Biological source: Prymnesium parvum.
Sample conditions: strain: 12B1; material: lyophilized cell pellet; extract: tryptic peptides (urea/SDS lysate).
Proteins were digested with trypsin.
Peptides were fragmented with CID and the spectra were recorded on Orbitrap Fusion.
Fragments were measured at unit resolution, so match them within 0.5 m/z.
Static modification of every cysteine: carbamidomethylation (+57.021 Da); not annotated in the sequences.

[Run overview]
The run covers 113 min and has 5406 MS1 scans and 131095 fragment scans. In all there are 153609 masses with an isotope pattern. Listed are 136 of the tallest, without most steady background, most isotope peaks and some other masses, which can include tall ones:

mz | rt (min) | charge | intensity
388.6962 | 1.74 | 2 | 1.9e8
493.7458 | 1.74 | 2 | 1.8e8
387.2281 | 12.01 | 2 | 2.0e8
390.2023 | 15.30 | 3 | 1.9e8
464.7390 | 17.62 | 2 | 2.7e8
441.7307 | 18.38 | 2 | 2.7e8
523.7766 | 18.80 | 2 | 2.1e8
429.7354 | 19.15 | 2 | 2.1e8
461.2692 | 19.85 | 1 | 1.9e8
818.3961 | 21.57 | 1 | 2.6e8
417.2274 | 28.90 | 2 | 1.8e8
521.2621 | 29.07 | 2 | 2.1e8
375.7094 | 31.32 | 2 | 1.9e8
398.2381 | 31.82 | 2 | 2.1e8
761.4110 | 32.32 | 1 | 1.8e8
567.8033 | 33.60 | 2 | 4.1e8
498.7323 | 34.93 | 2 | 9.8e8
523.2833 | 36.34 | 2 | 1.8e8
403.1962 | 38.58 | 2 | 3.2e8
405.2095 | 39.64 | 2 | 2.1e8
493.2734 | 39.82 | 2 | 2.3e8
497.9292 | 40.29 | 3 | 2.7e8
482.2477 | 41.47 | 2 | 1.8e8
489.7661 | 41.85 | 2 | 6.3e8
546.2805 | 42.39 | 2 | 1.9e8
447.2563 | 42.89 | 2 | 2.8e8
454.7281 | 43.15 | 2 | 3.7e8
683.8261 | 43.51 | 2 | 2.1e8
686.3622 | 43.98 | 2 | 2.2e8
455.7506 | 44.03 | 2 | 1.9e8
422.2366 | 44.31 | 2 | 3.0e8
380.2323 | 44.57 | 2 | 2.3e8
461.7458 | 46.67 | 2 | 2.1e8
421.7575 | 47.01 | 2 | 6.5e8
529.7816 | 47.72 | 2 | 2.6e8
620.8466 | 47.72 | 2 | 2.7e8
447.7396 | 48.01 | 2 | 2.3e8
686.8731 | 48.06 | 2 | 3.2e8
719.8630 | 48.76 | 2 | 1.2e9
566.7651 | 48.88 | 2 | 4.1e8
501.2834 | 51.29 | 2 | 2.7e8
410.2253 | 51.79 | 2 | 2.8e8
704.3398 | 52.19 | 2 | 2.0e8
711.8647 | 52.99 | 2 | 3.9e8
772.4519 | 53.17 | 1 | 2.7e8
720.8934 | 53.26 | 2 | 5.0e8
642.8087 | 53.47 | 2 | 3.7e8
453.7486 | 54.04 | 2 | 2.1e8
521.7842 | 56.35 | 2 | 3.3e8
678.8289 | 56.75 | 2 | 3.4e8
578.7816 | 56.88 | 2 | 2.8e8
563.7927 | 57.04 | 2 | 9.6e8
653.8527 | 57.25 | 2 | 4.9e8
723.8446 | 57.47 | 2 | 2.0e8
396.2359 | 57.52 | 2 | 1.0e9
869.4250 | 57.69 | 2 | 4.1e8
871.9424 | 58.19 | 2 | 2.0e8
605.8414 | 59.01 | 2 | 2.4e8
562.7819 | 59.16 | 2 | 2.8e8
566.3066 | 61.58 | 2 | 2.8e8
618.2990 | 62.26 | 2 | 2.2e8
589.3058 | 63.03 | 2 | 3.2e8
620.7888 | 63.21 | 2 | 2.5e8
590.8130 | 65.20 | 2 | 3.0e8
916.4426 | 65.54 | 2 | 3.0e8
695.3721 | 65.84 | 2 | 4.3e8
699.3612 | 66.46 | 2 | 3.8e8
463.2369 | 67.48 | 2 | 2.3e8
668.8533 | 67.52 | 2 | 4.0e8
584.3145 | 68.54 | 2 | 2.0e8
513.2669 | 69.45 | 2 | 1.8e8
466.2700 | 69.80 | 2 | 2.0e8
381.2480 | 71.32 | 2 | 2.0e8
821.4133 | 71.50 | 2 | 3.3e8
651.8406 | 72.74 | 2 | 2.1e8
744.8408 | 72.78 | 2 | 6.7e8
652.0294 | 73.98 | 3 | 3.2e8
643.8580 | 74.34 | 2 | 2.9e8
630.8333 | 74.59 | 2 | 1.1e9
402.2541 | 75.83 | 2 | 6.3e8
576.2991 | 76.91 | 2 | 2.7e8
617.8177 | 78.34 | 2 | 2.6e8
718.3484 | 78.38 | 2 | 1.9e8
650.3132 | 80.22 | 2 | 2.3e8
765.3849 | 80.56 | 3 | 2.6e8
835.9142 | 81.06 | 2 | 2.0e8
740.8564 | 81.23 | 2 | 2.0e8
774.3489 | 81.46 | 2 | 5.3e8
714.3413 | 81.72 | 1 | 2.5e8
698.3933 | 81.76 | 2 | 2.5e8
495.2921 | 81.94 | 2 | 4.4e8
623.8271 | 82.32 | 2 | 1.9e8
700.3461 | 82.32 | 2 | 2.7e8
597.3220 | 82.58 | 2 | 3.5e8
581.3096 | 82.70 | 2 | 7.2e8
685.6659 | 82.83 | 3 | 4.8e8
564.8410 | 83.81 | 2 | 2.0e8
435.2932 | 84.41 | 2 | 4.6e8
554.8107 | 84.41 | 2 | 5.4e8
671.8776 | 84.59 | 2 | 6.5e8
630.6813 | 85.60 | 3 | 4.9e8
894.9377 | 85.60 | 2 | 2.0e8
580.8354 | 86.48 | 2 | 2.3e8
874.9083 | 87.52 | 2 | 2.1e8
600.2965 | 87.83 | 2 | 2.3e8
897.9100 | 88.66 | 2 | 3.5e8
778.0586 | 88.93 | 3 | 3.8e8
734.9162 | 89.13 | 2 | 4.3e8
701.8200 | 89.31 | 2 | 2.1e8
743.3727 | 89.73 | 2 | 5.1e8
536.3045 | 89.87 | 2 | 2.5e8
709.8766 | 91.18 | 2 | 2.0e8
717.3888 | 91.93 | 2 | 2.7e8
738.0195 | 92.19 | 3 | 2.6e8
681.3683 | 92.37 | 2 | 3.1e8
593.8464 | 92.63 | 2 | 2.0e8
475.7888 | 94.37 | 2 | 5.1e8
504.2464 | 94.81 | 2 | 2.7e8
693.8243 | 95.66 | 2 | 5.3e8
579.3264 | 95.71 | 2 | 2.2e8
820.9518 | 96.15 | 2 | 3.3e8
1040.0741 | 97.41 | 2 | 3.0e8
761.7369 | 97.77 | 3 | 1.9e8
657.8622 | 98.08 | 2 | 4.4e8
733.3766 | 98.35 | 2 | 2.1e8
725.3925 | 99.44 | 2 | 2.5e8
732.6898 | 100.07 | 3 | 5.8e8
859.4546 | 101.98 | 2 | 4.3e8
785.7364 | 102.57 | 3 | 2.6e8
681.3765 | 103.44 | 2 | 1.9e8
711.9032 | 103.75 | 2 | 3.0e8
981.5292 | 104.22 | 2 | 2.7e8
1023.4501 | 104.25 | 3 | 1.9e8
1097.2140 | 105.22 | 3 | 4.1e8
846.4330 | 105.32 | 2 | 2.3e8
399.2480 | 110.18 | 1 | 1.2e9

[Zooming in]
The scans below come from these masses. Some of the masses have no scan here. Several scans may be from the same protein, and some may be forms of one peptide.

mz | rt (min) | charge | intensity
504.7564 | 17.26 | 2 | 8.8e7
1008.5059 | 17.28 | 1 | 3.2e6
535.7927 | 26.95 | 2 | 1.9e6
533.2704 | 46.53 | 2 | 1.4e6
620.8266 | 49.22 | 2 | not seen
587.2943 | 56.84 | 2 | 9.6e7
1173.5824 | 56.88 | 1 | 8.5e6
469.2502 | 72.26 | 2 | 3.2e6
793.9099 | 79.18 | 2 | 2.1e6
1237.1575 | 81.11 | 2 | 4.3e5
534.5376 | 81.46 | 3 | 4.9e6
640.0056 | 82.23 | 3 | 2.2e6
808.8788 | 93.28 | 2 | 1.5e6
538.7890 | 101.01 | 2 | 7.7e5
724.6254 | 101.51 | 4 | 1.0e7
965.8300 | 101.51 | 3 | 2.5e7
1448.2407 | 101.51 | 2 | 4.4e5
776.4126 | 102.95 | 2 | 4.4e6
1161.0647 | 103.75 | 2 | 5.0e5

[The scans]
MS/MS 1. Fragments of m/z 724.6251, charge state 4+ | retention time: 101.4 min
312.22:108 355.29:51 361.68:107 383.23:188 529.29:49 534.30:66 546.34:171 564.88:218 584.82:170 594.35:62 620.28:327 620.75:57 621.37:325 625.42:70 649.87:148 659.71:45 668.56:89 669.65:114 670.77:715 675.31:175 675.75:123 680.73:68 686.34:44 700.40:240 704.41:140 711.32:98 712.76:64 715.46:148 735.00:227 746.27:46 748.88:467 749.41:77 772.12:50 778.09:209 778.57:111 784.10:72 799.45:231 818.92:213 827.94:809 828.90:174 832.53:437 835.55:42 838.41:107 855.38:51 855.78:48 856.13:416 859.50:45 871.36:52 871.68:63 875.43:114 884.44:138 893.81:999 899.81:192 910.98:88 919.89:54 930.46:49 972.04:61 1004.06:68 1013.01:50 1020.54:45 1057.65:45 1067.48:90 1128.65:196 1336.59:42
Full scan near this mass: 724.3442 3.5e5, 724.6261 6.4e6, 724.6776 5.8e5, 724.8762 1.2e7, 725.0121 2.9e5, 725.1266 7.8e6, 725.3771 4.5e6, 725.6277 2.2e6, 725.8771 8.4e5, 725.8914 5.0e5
Ranked matches:
#1 VVIAYEPVWAIGTGVTATPEQAQETHK, probability 99%
What each peak is:
- b3, 312.22
- a4, 355.29
- b4, 383.23
- y9(2+), 534.30
- b5, 546.34
- b10(2+), 564.88
- y10(2+), 584.82
- y11(2+), 620.28
- b12(2+), 649.87
- y12(2+), 670.77
- b6, 675.31
- y19(3+), 675.75
- b13(2+), 700.40
- y13-H2O(2+), 711.32
- y14(2+), 748.88
- b15(2+), 778.57
- y15(2+), 799.45
- y16-H2O(2+), 818.92
- y16(2+), 827.94
- y23(3+), 838.41
- b8, 871.68
- y17-H2O(2+), 875.43
- y17(2+), 884.44
- y25(3+), 899.81
- y18-H2O(2+), 910.98
- y18(2+), 919.89
- y19-H2O(2+), 1004.06
- y19(2+), 1013.01
- b9, 1057.65
- y9, 1067.48
- b10, 1128.65

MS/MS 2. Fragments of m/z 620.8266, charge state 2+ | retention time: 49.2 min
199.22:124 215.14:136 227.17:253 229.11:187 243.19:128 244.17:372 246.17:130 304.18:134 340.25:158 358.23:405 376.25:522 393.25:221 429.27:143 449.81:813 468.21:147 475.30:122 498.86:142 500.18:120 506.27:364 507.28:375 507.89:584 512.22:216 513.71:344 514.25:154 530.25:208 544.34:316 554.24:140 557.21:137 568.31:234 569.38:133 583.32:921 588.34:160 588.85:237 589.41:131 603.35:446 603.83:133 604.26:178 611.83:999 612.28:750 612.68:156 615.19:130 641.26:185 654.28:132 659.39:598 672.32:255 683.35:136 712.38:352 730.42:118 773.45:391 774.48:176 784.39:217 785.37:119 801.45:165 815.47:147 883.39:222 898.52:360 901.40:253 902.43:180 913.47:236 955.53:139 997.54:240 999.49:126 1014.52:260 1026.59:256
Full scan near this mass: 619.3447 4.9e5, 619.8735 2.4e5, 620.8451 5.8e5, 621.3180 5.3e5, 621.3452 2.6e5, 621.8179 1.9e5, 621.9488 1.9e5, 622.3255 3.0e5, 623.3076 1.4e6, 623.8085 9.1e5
Ranked matches: not identified

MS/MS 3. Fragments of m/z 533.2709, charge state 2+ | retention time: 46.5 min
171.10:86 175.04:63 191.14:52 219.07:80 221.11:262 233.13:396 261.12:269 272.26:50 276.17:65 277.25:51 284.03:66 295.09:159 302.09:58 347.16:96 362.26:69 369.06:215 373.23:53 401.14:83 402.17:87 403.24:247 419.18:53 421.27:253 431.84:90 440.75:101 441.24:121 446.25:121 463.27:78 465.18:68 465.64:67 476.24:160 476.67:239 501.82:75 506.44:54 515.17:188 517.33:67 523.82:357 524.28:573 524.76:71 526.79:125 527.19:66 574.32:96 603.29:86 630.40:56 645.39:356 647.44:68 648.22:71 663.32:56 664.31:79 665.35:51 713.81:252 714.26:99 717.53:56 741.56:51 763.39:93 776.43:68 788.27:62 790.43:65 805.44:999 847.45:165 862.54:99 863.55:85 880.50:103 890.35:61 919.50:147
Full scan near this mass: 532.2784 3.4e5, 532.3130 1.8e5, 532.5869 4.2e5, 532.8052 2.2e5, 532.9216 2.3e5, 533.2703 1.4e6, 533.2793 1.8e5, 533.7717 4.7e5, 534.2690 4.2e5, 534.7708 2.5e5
Ranked matches:
#1 LFCAQVAEK, probability 99%
What each peak is:
- a2, 233.13
- b2, 261.12
- y2, 276.17
- y3, 347.16
- b3-H2O, 403.24
- b3, 421.27
- y4, 446.25
- y8(2+), 476.67
- prec-H2O(2+), 524.28
- y5, 574.32
- b5-NH3, 603.29
- y6, 645.39
- b7, 790.43
- y7, 805.44
- b8, 919.50

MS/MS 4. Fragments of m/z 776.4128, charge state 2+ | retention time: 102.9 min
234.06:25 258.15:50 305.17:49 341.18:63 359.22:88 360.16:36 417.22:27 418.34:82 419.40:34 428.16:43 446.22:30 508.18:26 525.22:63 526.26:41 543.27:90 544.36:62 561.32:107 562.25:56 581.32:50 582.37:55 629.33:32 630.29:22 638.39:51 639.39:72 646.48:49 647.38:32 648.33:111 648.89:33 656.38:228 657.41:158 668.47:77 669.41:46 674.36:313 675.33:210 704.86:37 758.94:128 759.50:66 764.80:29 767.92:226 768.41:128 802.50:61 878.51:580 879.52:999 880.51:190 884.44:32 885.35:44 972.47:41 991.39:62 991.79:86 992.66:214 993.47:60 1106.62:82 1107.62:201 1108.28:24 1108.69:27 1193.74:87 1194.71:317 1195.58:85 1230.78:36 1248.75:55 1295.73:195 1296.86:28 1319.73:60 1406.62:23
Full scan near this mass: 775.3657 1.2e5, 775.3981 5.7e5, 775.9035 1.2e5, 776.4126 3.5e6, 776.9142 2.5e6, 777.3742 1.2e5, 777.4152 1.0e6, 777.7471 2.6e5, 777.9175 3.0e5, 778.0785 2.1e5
Ranked matches:
#1 SGLTSDLPLSYLASK, probability 99%
What each peak is:
- y2, 234.06
- b3, 258.15
- y3, 305.17
- b4-H2O, 341.18
- b4, 359.22
- y4, 418.34
- b5, 446.22
- b6-H2O, 543.27
- b6, 561.32
- y5, 581.32
- a7, 646.48
- y12(2+), 648.33
- b7-H2O, 656.38
- y6, 668.47
- b7, 674.36
- y8, 878.51
- b9, 884.44
- y9, 991.79
- y10, 1106.62
- y11, 1193.74

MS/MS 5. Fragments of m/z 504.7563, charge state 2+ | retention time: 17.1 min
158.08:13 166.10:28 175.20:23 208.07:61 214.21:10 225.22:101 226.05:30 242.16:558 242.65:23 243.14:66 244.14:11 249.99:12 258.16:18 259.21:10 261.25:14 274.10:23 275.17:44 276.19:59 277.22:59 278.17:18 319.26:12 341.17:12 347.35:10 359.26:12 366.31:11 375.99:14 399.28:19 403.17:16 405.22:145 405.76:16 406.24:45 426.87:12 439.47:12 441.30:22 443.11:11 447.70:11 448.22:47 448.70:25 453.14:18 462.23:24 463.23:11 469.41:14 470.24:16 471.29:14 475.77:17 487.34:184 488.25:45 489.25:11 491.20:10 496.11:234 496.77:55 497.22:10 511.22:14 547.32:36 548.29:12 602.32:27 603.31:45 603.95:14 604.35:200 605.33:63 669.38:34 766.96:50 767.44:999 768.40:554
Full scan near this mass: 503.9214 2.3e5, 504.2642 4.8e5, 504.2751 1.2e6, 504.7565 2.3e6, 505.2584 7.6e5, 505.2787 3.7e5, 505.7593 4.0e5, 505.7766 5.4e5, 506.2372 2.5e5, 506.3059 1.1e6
Ranked matches:
#1 IQYGGSANAK, probability 98%
What each peak is:
- b2-NH3, 225.22
- b2, 242.16
- b3, 405.22
- y9(2+), 448.22
- b4, 462.23
- prec-H2O(2+), 496.11
- y6, 547.32
- y6 M+1, 548.29
- y7, 604.35
- y7 M+1, 605.33
- y8, 767.44
- y8 M+1, 768.40

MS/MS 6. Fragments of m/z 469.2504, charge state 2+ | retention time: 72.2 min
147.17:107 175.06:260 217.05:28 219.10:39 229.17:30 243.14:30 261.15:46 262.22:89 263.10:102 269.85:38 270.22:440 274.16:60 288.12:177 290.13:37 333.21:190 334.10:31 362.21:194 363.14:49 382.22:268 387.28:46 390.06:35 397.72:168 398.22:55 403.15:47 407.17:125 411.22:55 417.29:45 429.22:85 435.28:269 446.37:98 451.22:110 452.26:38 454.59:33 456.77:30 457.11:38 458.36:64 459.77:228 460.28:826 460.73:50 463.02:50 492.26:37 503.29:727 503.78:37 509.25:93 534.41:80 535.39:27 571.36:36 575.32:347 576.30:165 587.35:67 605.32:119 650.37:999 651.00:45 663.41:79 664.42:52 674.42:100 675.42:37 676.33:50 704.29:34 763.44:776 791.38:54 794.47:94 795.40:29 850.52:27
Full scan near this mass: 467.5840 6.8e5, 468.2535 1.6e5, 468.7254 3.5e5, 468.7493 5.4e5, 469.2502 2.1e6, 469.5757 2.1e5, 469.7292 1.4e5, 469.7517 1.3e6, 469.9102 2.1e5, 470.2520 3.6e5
Ranked matches:
#1 SSLFGIADK, probability 99%
What each peak is:
- y1, 147.17
- b2, 175.06
- y2, 262.22
- b3-H2O, 270.22
- b3, 288.12
- y3, 333.21
- y7(2+), 382.22
- y4-NH3, 429.22
- b4, 435.28
- y4, 446.37
- prec-H2O(2+), 460.28
- b5, 492.26
- y5, 503.29
- b6-H2O, 587.35
- b6, 605.32
- y6, 650.37
- b7, 676.33
- y7, 763.44
- b8, 791.38
- y8, 850.52

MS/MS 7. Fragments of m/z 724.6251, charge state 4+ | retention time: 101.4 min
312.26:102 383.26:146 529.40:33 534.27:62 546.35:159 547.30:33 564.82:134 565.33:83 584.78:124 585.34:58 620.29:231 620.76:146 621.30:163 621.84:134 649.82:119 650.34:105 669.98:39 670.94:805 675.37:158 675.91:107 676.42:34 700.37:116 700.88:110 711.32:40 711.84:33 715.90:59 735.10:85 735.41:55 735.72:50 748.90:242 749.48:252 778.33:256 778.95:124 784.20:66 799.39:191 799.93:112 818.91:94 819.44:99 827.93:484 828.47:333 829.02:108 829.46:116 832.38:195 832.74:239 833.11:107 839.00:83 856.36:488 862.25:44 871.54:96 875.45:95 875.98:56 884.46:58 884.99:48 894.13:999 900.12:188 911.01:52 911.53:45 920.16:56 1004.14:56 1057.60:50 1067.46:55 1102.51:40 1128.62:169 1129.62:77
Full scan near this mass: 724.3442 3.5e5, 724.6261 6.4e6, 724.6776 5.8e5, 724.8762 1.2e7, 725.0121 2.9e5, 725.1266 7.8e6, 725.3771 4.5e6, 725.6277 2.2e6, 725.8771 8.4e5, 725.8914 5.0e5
Same precursor as scan 1 and at about the same time. Recurring here: scan 1's y12(2+), y14(2+), y15(2+), y16(2+), y17(2+), y18(2+), y19(3+) and y25(3+).
Ranked matches:
#1 VVIAYEPVWAIGTGVTATPEQAQETHK, probability 99%
What each peak is:
- b3, 312.26
- b4, 383.26
- y9(2+), 534.27
- b5, 546.35
- b5 M+1, 547.30
- y10(2+), 584.78
- y11(2+), 620.29
- y12(2+), 670.94
- b6, 675.37
- y19(3+), 675.91
- b13(2+), 700.37
- y13-H2O(2+), 711.32
- y14(2+), 748.90
- b15(2+) or y22-H2O(3+), 778.33
- y22(3+), 784.20
- y15(2+), 799.39
- y16(2+), 827.93
- y24(3+), 862.25
- b8, 871.54
- y17(2+), 884.46
- y25(3+), 900.12
- y18-H2O(2+), 911.01
- y18(2+), 920.16
- y19-H2O(2+), 1004.14
- b9, 1057.60
- y9, 1067.46
- b10, 1128.62
- b10 M+1, 1129.62

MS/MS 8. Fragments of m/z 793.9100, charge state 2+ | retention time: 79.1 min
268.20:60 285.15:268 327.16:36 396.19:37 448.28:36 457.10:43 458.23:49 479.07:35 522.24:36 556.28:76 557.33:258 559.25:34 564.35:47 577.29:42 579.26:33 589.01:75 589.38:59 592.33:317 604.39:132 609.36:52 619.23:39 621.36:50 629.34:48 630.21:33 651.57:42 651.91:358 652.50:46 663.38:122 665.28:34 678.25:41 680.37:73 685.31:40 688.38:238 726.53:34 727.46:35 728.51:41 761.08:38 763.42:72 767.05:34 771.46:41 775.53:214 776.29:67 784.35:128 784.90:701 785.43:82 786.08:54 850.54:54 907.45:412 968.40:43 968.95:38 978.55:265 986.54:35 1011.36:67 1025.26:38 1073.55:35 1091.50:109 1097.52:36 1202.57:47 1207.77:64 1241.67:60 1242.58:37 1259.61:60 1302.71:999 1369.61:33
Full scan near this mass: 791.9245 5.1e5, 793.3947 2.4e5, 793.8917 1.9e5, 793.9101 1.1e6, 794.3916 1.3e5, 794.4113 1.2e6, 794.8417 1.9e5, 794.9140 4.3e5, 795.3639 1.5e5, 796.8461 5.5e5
Ranked matches:
#1 QGVPNLAGSSVEMVAK, probability 99%
What each peak is:
- b3-NH3, 268.20
- b3, 285.15
- y4, 448.28
- y5-H2O, 559.25
- y5, 577.29
- b6-NH3, 592.33
- b6, 609.36
- y13(2+), 651.91
- b7-NH3, 663.38
- b7, 680.37
- y7, 763.42
- prec-H2O(2+), 784.90
- y8, 850.54
- y9, 907.45
- y10, 978.55
- y11-H2O, 1073.55
- y11, 1091.50
- y13, 1302.71
- b14, 1369.61

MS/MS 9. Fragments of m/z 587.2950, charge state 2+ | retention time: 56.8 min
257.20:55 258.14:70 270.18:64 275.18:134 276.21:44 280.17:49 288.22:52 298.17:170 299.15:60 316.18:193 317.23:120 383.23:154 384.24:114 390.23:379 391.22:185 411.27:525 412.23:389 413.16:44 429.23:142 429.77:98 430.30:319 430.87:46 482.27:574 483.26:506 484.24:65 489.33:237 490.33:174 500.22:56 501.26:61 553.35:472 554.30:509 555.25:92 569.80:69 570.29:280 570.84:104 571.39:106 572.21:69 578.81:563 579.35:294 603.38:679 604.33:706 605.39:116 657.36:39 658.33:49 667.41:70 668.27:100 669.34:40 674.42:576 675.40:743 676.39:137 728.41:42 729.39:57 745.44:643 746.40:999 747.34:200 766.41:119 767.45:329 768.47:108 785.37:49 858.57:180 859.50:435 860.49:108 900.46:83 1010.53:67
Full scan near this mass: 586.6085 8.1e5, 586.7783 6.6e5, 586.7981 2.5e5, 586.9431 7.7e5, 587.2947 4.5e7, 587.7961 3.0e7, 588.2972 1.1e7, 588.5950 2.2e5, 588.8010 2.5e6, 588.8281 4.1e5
Ranked matches:
#1 EWIAANVDQK, probability 99%
What each peak is:
- y2-H2O, 257.20
- y2-NH3, 258.14
- y2, 275.18
- a2, 288.22
- b2-H2O, 298.17
- b2, 316.18
- y3, 390.23
- b3-H2O, 411.27
- b3, 429.23
- y8(2+), 429.77
- b4-H2O, 482.27
- y4, 489.33
- b4, 500.22
- b5-H2O, 553.35
- b5, 571.39
- y5, 603.38
- b6-H2O, 667.41
- b6-NH3, 668.27
- b6-NH3 M+1, 669.34
- y6, 674.42
- y7-NH3, 728.41
- y7, 745.44
- b7-H2O, 766.41
- b7-NH3, 767.45
- b7-NH3 M+1, 768.47
- y8, 858.57
- b9-NH3, 1010.53

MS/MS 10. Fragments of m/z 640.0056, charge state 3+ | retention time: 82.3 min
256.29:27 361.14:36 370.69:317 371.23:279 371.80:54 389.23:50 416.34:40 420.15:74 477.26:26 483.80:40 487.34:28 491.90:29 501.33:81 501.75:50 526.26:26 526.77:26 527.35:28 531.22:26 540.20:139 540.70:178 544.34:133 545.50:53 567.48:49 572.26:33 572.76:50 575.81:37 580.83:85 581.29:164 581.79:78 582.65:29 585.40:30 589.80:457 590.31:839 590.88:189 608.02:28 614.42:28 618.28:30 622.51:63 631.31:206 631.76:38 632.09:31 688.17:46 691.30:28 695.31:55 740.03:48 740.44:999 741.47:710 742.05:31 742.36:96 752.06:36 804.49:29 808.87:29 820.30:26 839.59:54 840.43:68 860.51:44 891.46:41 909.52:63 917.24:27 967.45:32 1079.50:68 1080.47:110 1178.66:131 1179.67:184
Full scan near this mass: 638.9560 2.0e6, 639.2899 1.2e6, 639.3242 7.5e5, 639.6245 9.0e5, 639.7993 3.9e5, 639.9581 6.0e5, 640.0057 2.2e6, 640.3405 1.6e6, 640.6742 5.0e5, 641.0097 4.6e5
Ranked matches:
#1 HLSANGGVDDLVPVGALQR, probability 90%
What each peak is:
- y7(2+), 370.69
- y3, 416.34
- b10(2+), 483.80
- y4, 487.34
- y5-NH3, 527.35
- b11(2+), 540.70
- y5, 544.34
- y5 M+1, 545.50
- b12-H2O(2+), 580.83
- b12(2+), 589.80
- y7, 740.44
- b16(2+), 752.06
- y8, 839.59
- b11, 1079.50
- b12, 1178.66

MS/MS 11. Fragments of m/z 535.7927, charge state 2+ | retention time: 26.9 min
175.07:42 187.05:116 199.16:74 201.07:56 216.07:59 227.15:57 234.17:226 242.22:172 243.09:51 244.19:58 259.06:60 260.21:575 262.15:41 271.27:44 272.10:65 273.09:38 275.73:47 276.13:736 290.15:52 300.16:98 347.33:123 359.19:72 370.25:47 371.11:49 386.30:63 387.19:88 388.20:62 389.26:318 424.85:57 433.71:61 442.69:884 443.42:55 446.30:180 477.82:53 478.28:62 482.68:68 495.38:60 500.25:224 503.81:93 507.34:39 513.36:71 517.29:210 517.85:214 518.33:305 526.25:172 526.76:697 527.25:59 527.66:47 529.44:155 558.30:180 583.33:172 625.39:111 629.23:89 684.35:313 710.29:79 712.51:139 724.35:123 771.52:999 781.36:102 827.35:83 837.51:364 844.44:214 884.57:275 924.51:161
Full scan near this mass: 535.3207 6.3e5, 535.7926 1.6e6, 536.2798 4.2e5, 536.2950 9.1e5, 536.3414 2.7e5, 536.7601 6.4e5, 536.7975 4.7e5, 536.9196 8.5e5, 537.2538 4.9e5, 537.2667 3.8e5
Ranked matches:
#1 GEISTHVISK, probability 99%
What each peak is:
- b2, 187.05
- y2-H2O, 216.07
- y2, 234.17
- a3, 272.10
- b3, 300.16
- y3, 347.33
- a4, 359.19
- y7(2+), 386.30
- b4, 387.19
- y8(2+), 442.69
- y4, 446.30
- y9(2+), 507.34
- prec-H2O(2+), 526.76
- y5, 583.33
- b6, 625.39
- y6, 684.35
- b7, 724.35
- y7, 771.52
- b8, 837.51
- y8, 884.57
- b9, 924.51

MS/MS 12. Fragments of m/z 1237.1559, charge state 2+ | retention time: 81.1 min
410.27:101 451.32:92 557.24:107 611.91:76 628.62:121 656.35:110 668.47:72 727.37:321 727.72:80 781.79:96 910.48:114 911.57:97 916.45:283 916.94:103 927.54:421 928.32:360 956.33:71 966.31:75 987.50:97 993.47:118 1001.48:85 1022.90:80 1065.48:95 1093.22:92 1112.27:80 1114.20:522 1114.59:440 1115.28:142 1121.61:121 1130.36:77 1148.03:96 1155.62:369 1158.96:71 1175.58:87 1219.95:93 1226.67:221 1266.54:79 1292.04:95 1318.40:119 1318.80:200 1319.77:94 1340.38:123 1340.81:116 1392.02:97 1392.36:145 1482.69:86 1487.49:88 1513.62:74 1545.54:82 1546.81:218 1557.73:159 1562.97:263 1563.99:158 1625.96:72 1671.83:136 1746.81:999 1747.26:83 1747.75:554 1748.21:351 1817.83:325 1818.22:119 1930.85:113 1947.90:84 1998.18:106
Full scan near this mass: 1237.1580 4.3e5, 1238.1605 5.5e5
Ranked matches:
#1 FVPQAIAPSPPAAAPAAPATAVGASSR, probability 90%
What each peak is:
- b6, 656.35
- b7, 727.37
- y18(2+), 781.79
- y10, 916.45
- y22(2+), 966.31
- y11, 987.50
- y23(2+), 1001.48
- y24(2+), 1065.48
- y25(2+), 1114.20
- y13, 1155.62
- y14, 1226.67
- b14, 1318.80
- b14 M+1, 1319.77
- b17, 1557.73
- y18, 1562.97
- y18 M+1, 1563.99
- y20, 1746.81
- y21, 1817.83
- y22, 1930.85

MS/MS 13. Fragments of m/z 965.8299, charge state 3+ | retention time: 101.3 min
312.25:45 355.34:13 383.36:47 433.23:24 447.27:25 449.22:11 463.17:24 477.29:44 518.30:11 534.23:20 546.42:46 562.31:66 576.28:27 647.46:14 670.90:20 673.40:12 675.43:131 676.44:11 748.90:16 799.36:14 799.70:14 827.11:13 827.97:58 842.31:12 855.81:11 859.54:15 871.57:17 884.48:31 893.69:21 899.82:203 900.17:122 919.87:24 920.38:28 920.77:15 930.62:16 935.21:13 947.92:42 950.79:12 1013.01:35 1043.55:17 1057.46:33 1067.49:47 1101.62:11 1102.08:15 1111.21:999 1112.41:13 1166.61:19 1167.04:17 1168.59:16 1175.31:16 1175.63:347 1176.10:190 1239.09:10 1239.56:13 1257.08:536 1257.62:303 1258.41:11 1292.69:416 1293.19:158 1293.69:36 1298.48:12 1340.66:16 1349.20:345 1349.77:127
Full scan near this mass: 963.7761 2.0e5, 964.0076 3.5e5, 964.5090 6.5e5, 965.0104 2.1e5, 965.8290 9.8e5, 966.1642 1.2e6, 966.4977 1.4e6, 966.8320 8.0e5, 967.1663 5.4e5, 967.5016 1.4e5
Same neutral mass as scan 1, in a different charge state and at about the same time. The peaks in common include scan 1's b9, y9, y12(2+), y16(2+), y17(2+), y18(2+), y19(2+) and y25(3+).
Ranked matches:
#1 VVIAYEPVWAIGTGVTATPEQAQETHK, probability 99%
What each peak is:
- b3, 312.25
- b4, 383.36
- b5, 546.42
- y12(2+), 670.90
- b6, 675.43
- b6 M+1, 676.44
- y16(2+), 827.97
- y17(2+), 884.48
- y25(3+), 899.82
- y18(2+), 920.38
- y19(2+), 1013.01
- b9, 1057.46
- y9, 1067.49
- y21(2+), 1111.21
- y22(2+), 1175.63
- y23(2+), 1257.08
- y24(2+), 1292.69
- y25(2+), 1349.20

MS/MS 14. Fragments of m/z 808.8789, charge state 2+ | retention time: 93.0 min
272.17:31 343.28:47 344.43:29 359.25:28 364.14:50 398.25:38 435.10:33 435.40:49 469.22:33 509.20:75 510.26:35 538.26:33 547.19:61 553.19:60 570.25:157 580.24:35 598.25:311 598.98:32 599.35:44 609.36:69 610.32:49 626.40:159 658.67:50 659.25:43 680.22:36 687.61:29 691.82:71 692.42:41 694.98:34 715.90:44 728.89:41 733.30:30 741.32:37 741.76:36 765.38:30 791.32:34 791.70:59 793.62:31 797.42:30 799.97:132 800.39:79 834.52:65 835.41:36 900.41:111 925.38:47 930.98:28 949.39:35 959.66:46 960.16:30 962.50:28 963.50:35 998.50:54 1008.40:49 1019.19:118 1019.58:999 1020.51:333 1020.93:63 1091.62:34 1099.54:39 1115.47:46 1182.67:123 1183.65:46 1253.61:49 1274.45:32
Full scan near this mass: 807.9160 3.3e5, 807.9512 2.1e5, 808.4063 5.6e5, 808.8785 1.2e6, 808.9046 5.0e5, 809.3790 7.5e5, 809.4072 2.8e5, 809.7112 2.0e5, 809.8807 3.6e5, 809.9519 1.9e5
Ranked matches:
#1 YAEAYPELAAEFSR, probability 99%
What each peak is:
- b3, 364.14
- b4, 435.10
- y4, 538.26
- a5, 570.25
- b5-H2O, 580.24
- b5, 598.25
- y5, 609.36
- y6, 680.22
- prec-H2O(2+), 799.97
- b9, 1008.40
- y9, 1019.58
- y9 M+1, 1020.51
- y10, 1182.67
- y10 M+1, 1183.65
- y11, 1253.61

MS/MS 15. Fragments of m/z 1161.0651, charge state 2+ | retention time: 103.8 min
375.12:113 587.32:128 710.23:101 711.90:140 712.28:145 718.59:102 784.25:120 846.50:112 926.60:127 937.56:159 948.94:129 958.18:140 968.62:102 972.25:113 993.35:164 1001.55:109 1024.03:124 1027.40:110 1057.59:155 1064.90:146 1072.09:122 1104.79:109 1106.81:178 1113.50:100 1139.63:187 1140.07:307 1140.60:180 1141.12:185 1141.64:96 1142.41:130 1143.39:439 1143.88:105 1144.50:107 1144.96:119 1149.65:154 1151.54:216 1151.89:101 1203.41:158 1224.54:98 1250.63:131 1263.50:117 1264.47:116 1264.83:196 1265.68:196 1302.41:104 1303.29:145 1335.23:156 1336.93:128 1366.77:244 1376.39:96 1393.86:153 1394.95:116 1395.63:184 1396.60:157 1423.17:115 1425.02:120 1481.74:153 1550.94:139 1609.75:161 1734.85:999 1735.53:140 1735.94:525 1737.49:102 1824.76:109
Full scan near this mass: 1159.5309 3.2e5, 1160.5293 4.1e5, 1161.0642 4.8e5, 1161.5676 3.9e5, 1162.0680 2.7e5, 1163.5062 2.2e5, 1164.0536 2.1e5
Ranked matches:
#1 LAECIPELMGGSADLTTSNLTK, probability 60%
#2 anything else, probability 40%
What each peak is:
- b5, 587.32
- b8, 926.60
- b9, 1057.59
- y21(2+), 1104.79
- y13, 1264.83
- y13 M+1, 1265.68
- y14, 1395.63
- y14 M+1, 1396.60
- y17, 1734.85

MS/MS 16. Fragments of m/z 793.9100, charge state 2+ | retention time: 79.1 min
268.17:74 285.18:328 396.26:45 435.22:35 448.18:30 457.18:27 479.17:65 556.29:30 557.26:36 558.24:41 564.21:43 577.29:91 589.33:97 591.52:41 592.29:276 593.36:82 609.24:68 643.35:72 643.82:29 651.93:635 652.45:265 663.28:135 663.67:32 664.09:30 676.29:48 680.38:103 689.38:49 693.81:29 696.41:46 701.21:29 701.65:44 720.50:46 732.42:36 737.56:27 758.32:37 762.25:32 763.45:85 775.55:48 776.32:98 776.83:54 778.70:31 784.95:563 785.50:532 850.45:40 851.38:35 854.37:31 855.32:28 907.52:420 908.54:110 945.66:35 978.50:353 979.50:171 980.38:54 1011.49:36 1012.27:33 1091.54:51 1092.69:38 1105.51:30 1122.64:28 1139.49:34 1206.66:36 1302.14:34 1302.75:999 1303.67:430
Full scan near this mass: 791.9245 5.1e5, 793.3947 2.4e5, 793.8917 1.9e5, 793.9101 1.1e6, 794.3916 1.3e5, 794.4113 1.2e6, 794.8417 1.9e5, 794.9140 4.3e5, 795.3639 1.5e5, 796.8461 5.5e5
Same precursor as scan 8 and at about the same time. The peaks in common include that scan's y5, y7, y8, y9, y10, y11, y13 and y13(2+).
Ranked matches:
#1 QGVPNLAGSSVEMVAK, probability 99%
What each peak is:
- b3-NH3, 268.17
- b3, 285.18
- y4, 448.18
- b5-NH3, 479.17
- y5, 577.29
- b6-NH3, 592.29
- b6-NH3 M+1, 593.36
- b6, 609.24
- y13(2+), 651.93
- b7-NH3, 663.28
- y6, 676.29
- b7, 680.38
- b8, 737.56
- y7, 763.45
- prec-H2O(2+), 784.95
- y8, 850.45
- y9, 907.52
- y9 M+1, 908.54
- y10, 978.50
- y10 M+1, 979.50
- y11, 1091.54
- y11 M+1, 1092.69
- b12-NH3, 1122.64
- b12, 1139.49
- y13, 1302.75
- y13 M+1, 1303.67

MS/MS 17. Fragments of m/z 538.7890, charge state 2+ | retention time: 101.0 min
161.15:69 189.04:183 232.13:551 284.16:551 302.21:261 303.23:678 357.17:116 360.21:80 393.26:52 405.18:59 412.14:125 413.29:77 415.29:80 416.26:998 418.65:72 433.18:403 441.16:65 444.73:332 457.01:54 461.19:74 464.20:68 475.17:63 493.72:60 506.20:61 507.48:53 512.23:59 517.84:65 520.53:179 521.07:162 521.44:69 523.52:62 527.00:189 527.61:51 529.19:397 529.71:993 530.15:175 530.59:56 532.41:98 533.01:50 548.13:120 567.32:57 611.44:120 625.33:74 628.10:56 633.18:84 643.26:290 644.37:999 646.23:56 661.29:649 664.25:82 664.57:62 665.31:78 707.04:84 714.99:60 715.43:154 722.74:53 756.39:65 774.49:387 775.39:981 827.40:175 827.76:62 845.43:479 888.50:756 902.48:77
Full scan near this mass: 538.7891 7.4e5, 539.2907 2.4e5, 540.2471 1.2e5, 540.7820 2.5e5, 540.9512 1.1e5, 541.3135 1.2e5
Ranked matches:
#1 STLMDIIAGR, probability 99%
What each peak is:
- a2, 161.15
- b2, 189.04
- y2, 232.13
- b3-H2O, 284.16
- b3, 302.21
- y3, 303.23
- a4, 405.18
- b4-H2O, 415.29
- y4, 416.26
- b4, 433.18
- y8(2+), 444.73
- y5-NH3, 512.23
- y5, 529.19
- prec-H2O(2+), 529.71
- b5, 548.13
- b6-H2O, 643.26
- y6, 644.37
- b6, 661.29
- b7-H2O, 756.39
- b7, 774.49
- y7, 775.39
- b8-H2O, 827.40
- b8, 845.43
- y8, 888.50
- b9, 902.48

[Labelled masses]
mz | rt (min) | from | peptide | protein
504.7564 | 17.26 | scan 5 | IQYGGSANAK | Triosephosphate isomerase (A0AB34JWJ5)
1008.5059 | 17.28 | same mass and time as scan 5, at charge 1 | IQYGGSANAK | Triosephosphate isomerase (A0AB34JWJ5)
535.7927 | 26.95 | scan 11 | GEISTHVISK | Uncharacterized protein (A0AB34IFG7)
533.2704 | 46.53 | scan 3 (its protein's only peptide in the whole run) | LFCAQVAEK | Short/branched chain specific acyl-CoA dehydrogenase, mitochondrial (A0AB34JTG9) (rests on one peptide)
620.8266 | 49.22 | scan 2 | unlabelled | -
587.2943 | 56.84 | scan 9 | EWIAANVDQK | Triosephosphate isomerase (A0AB34JWJ5)
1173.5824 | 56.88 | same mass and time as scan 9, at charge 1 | EWIAANVDQK | Triosephosphate isomerase (A0AB34JWJ5)
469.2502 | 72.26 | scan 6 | SSLFGIADK | transketolase (A0AB34IB24)
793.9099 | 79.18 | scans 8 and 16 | QGVPNLAGSSVEMVAK | transketolase (A0AB34IB24)
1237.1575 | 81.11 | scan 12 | FVPQAIAPSPPAAAPAAPATAVGASSR | Uncharacterized protein (A0AB34IFG7)
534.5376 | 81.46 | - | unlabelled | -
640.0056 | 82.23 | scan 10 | HLSANGGVDDLVPVGALQR | Uncharacterized protein (A0AB34IFG7)
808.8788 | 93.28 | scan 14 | YAEAYPELAAEFSR | transketolase (A0AB34IB24)
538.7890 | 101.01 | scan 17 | STLMDIIAGR | ABC transporter domain-containing protein (A0AB34IP90)
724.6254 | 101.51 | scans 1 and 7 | VVIAYEPVWAIGTGVTATPEQAQETHK | Triosephosphate isomerase (A0AB34JWJ5)
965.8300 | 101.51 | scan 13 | VVIAYEPVWAIGTGVTATPEQAQETHK | Triosephosphate isomerase (A0AB34JWJ5)
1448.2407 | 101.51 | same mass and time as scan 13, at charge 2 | VVIAYEPVWAIGTGVTATPEQAQETHK | Triosephosphate isomerase (A0AB34JWJ5)
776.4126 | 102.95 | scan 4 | SGLTSDLPLSYLASK | transketolase (A0AB34IB24)
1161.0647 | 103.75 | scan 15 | LAECIPELMGGSADLTTSNLTK (uncertain) | transketolase (A0AB34IB24), if the peptide is right

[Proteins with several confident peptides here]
- Scans 1, 5, 7, 9 and 13: 3 peptides of Triosephosphate isomerase (AB1Y20_020169, A0AB34JWJ5). These scans cover residues 171-197, 201-210 and 217-226 of its 262 residues.
- Scans 4, 6, 8, 14 and 16: 4 peptides of transketolase (AB1Y20_017013, A0AB34IB24). These scans cover residues 16-30, 32-40, 372-385 and 576-591 of its 728 residues. Scan 15 may belong here too.
- Scans 10, 11 and 12: 3 peptides of Uncharacterized protein (AB1Y20_013445, A0AB34IFG7). These scans cover residues 49-85 and 120-138 of its 213 residues.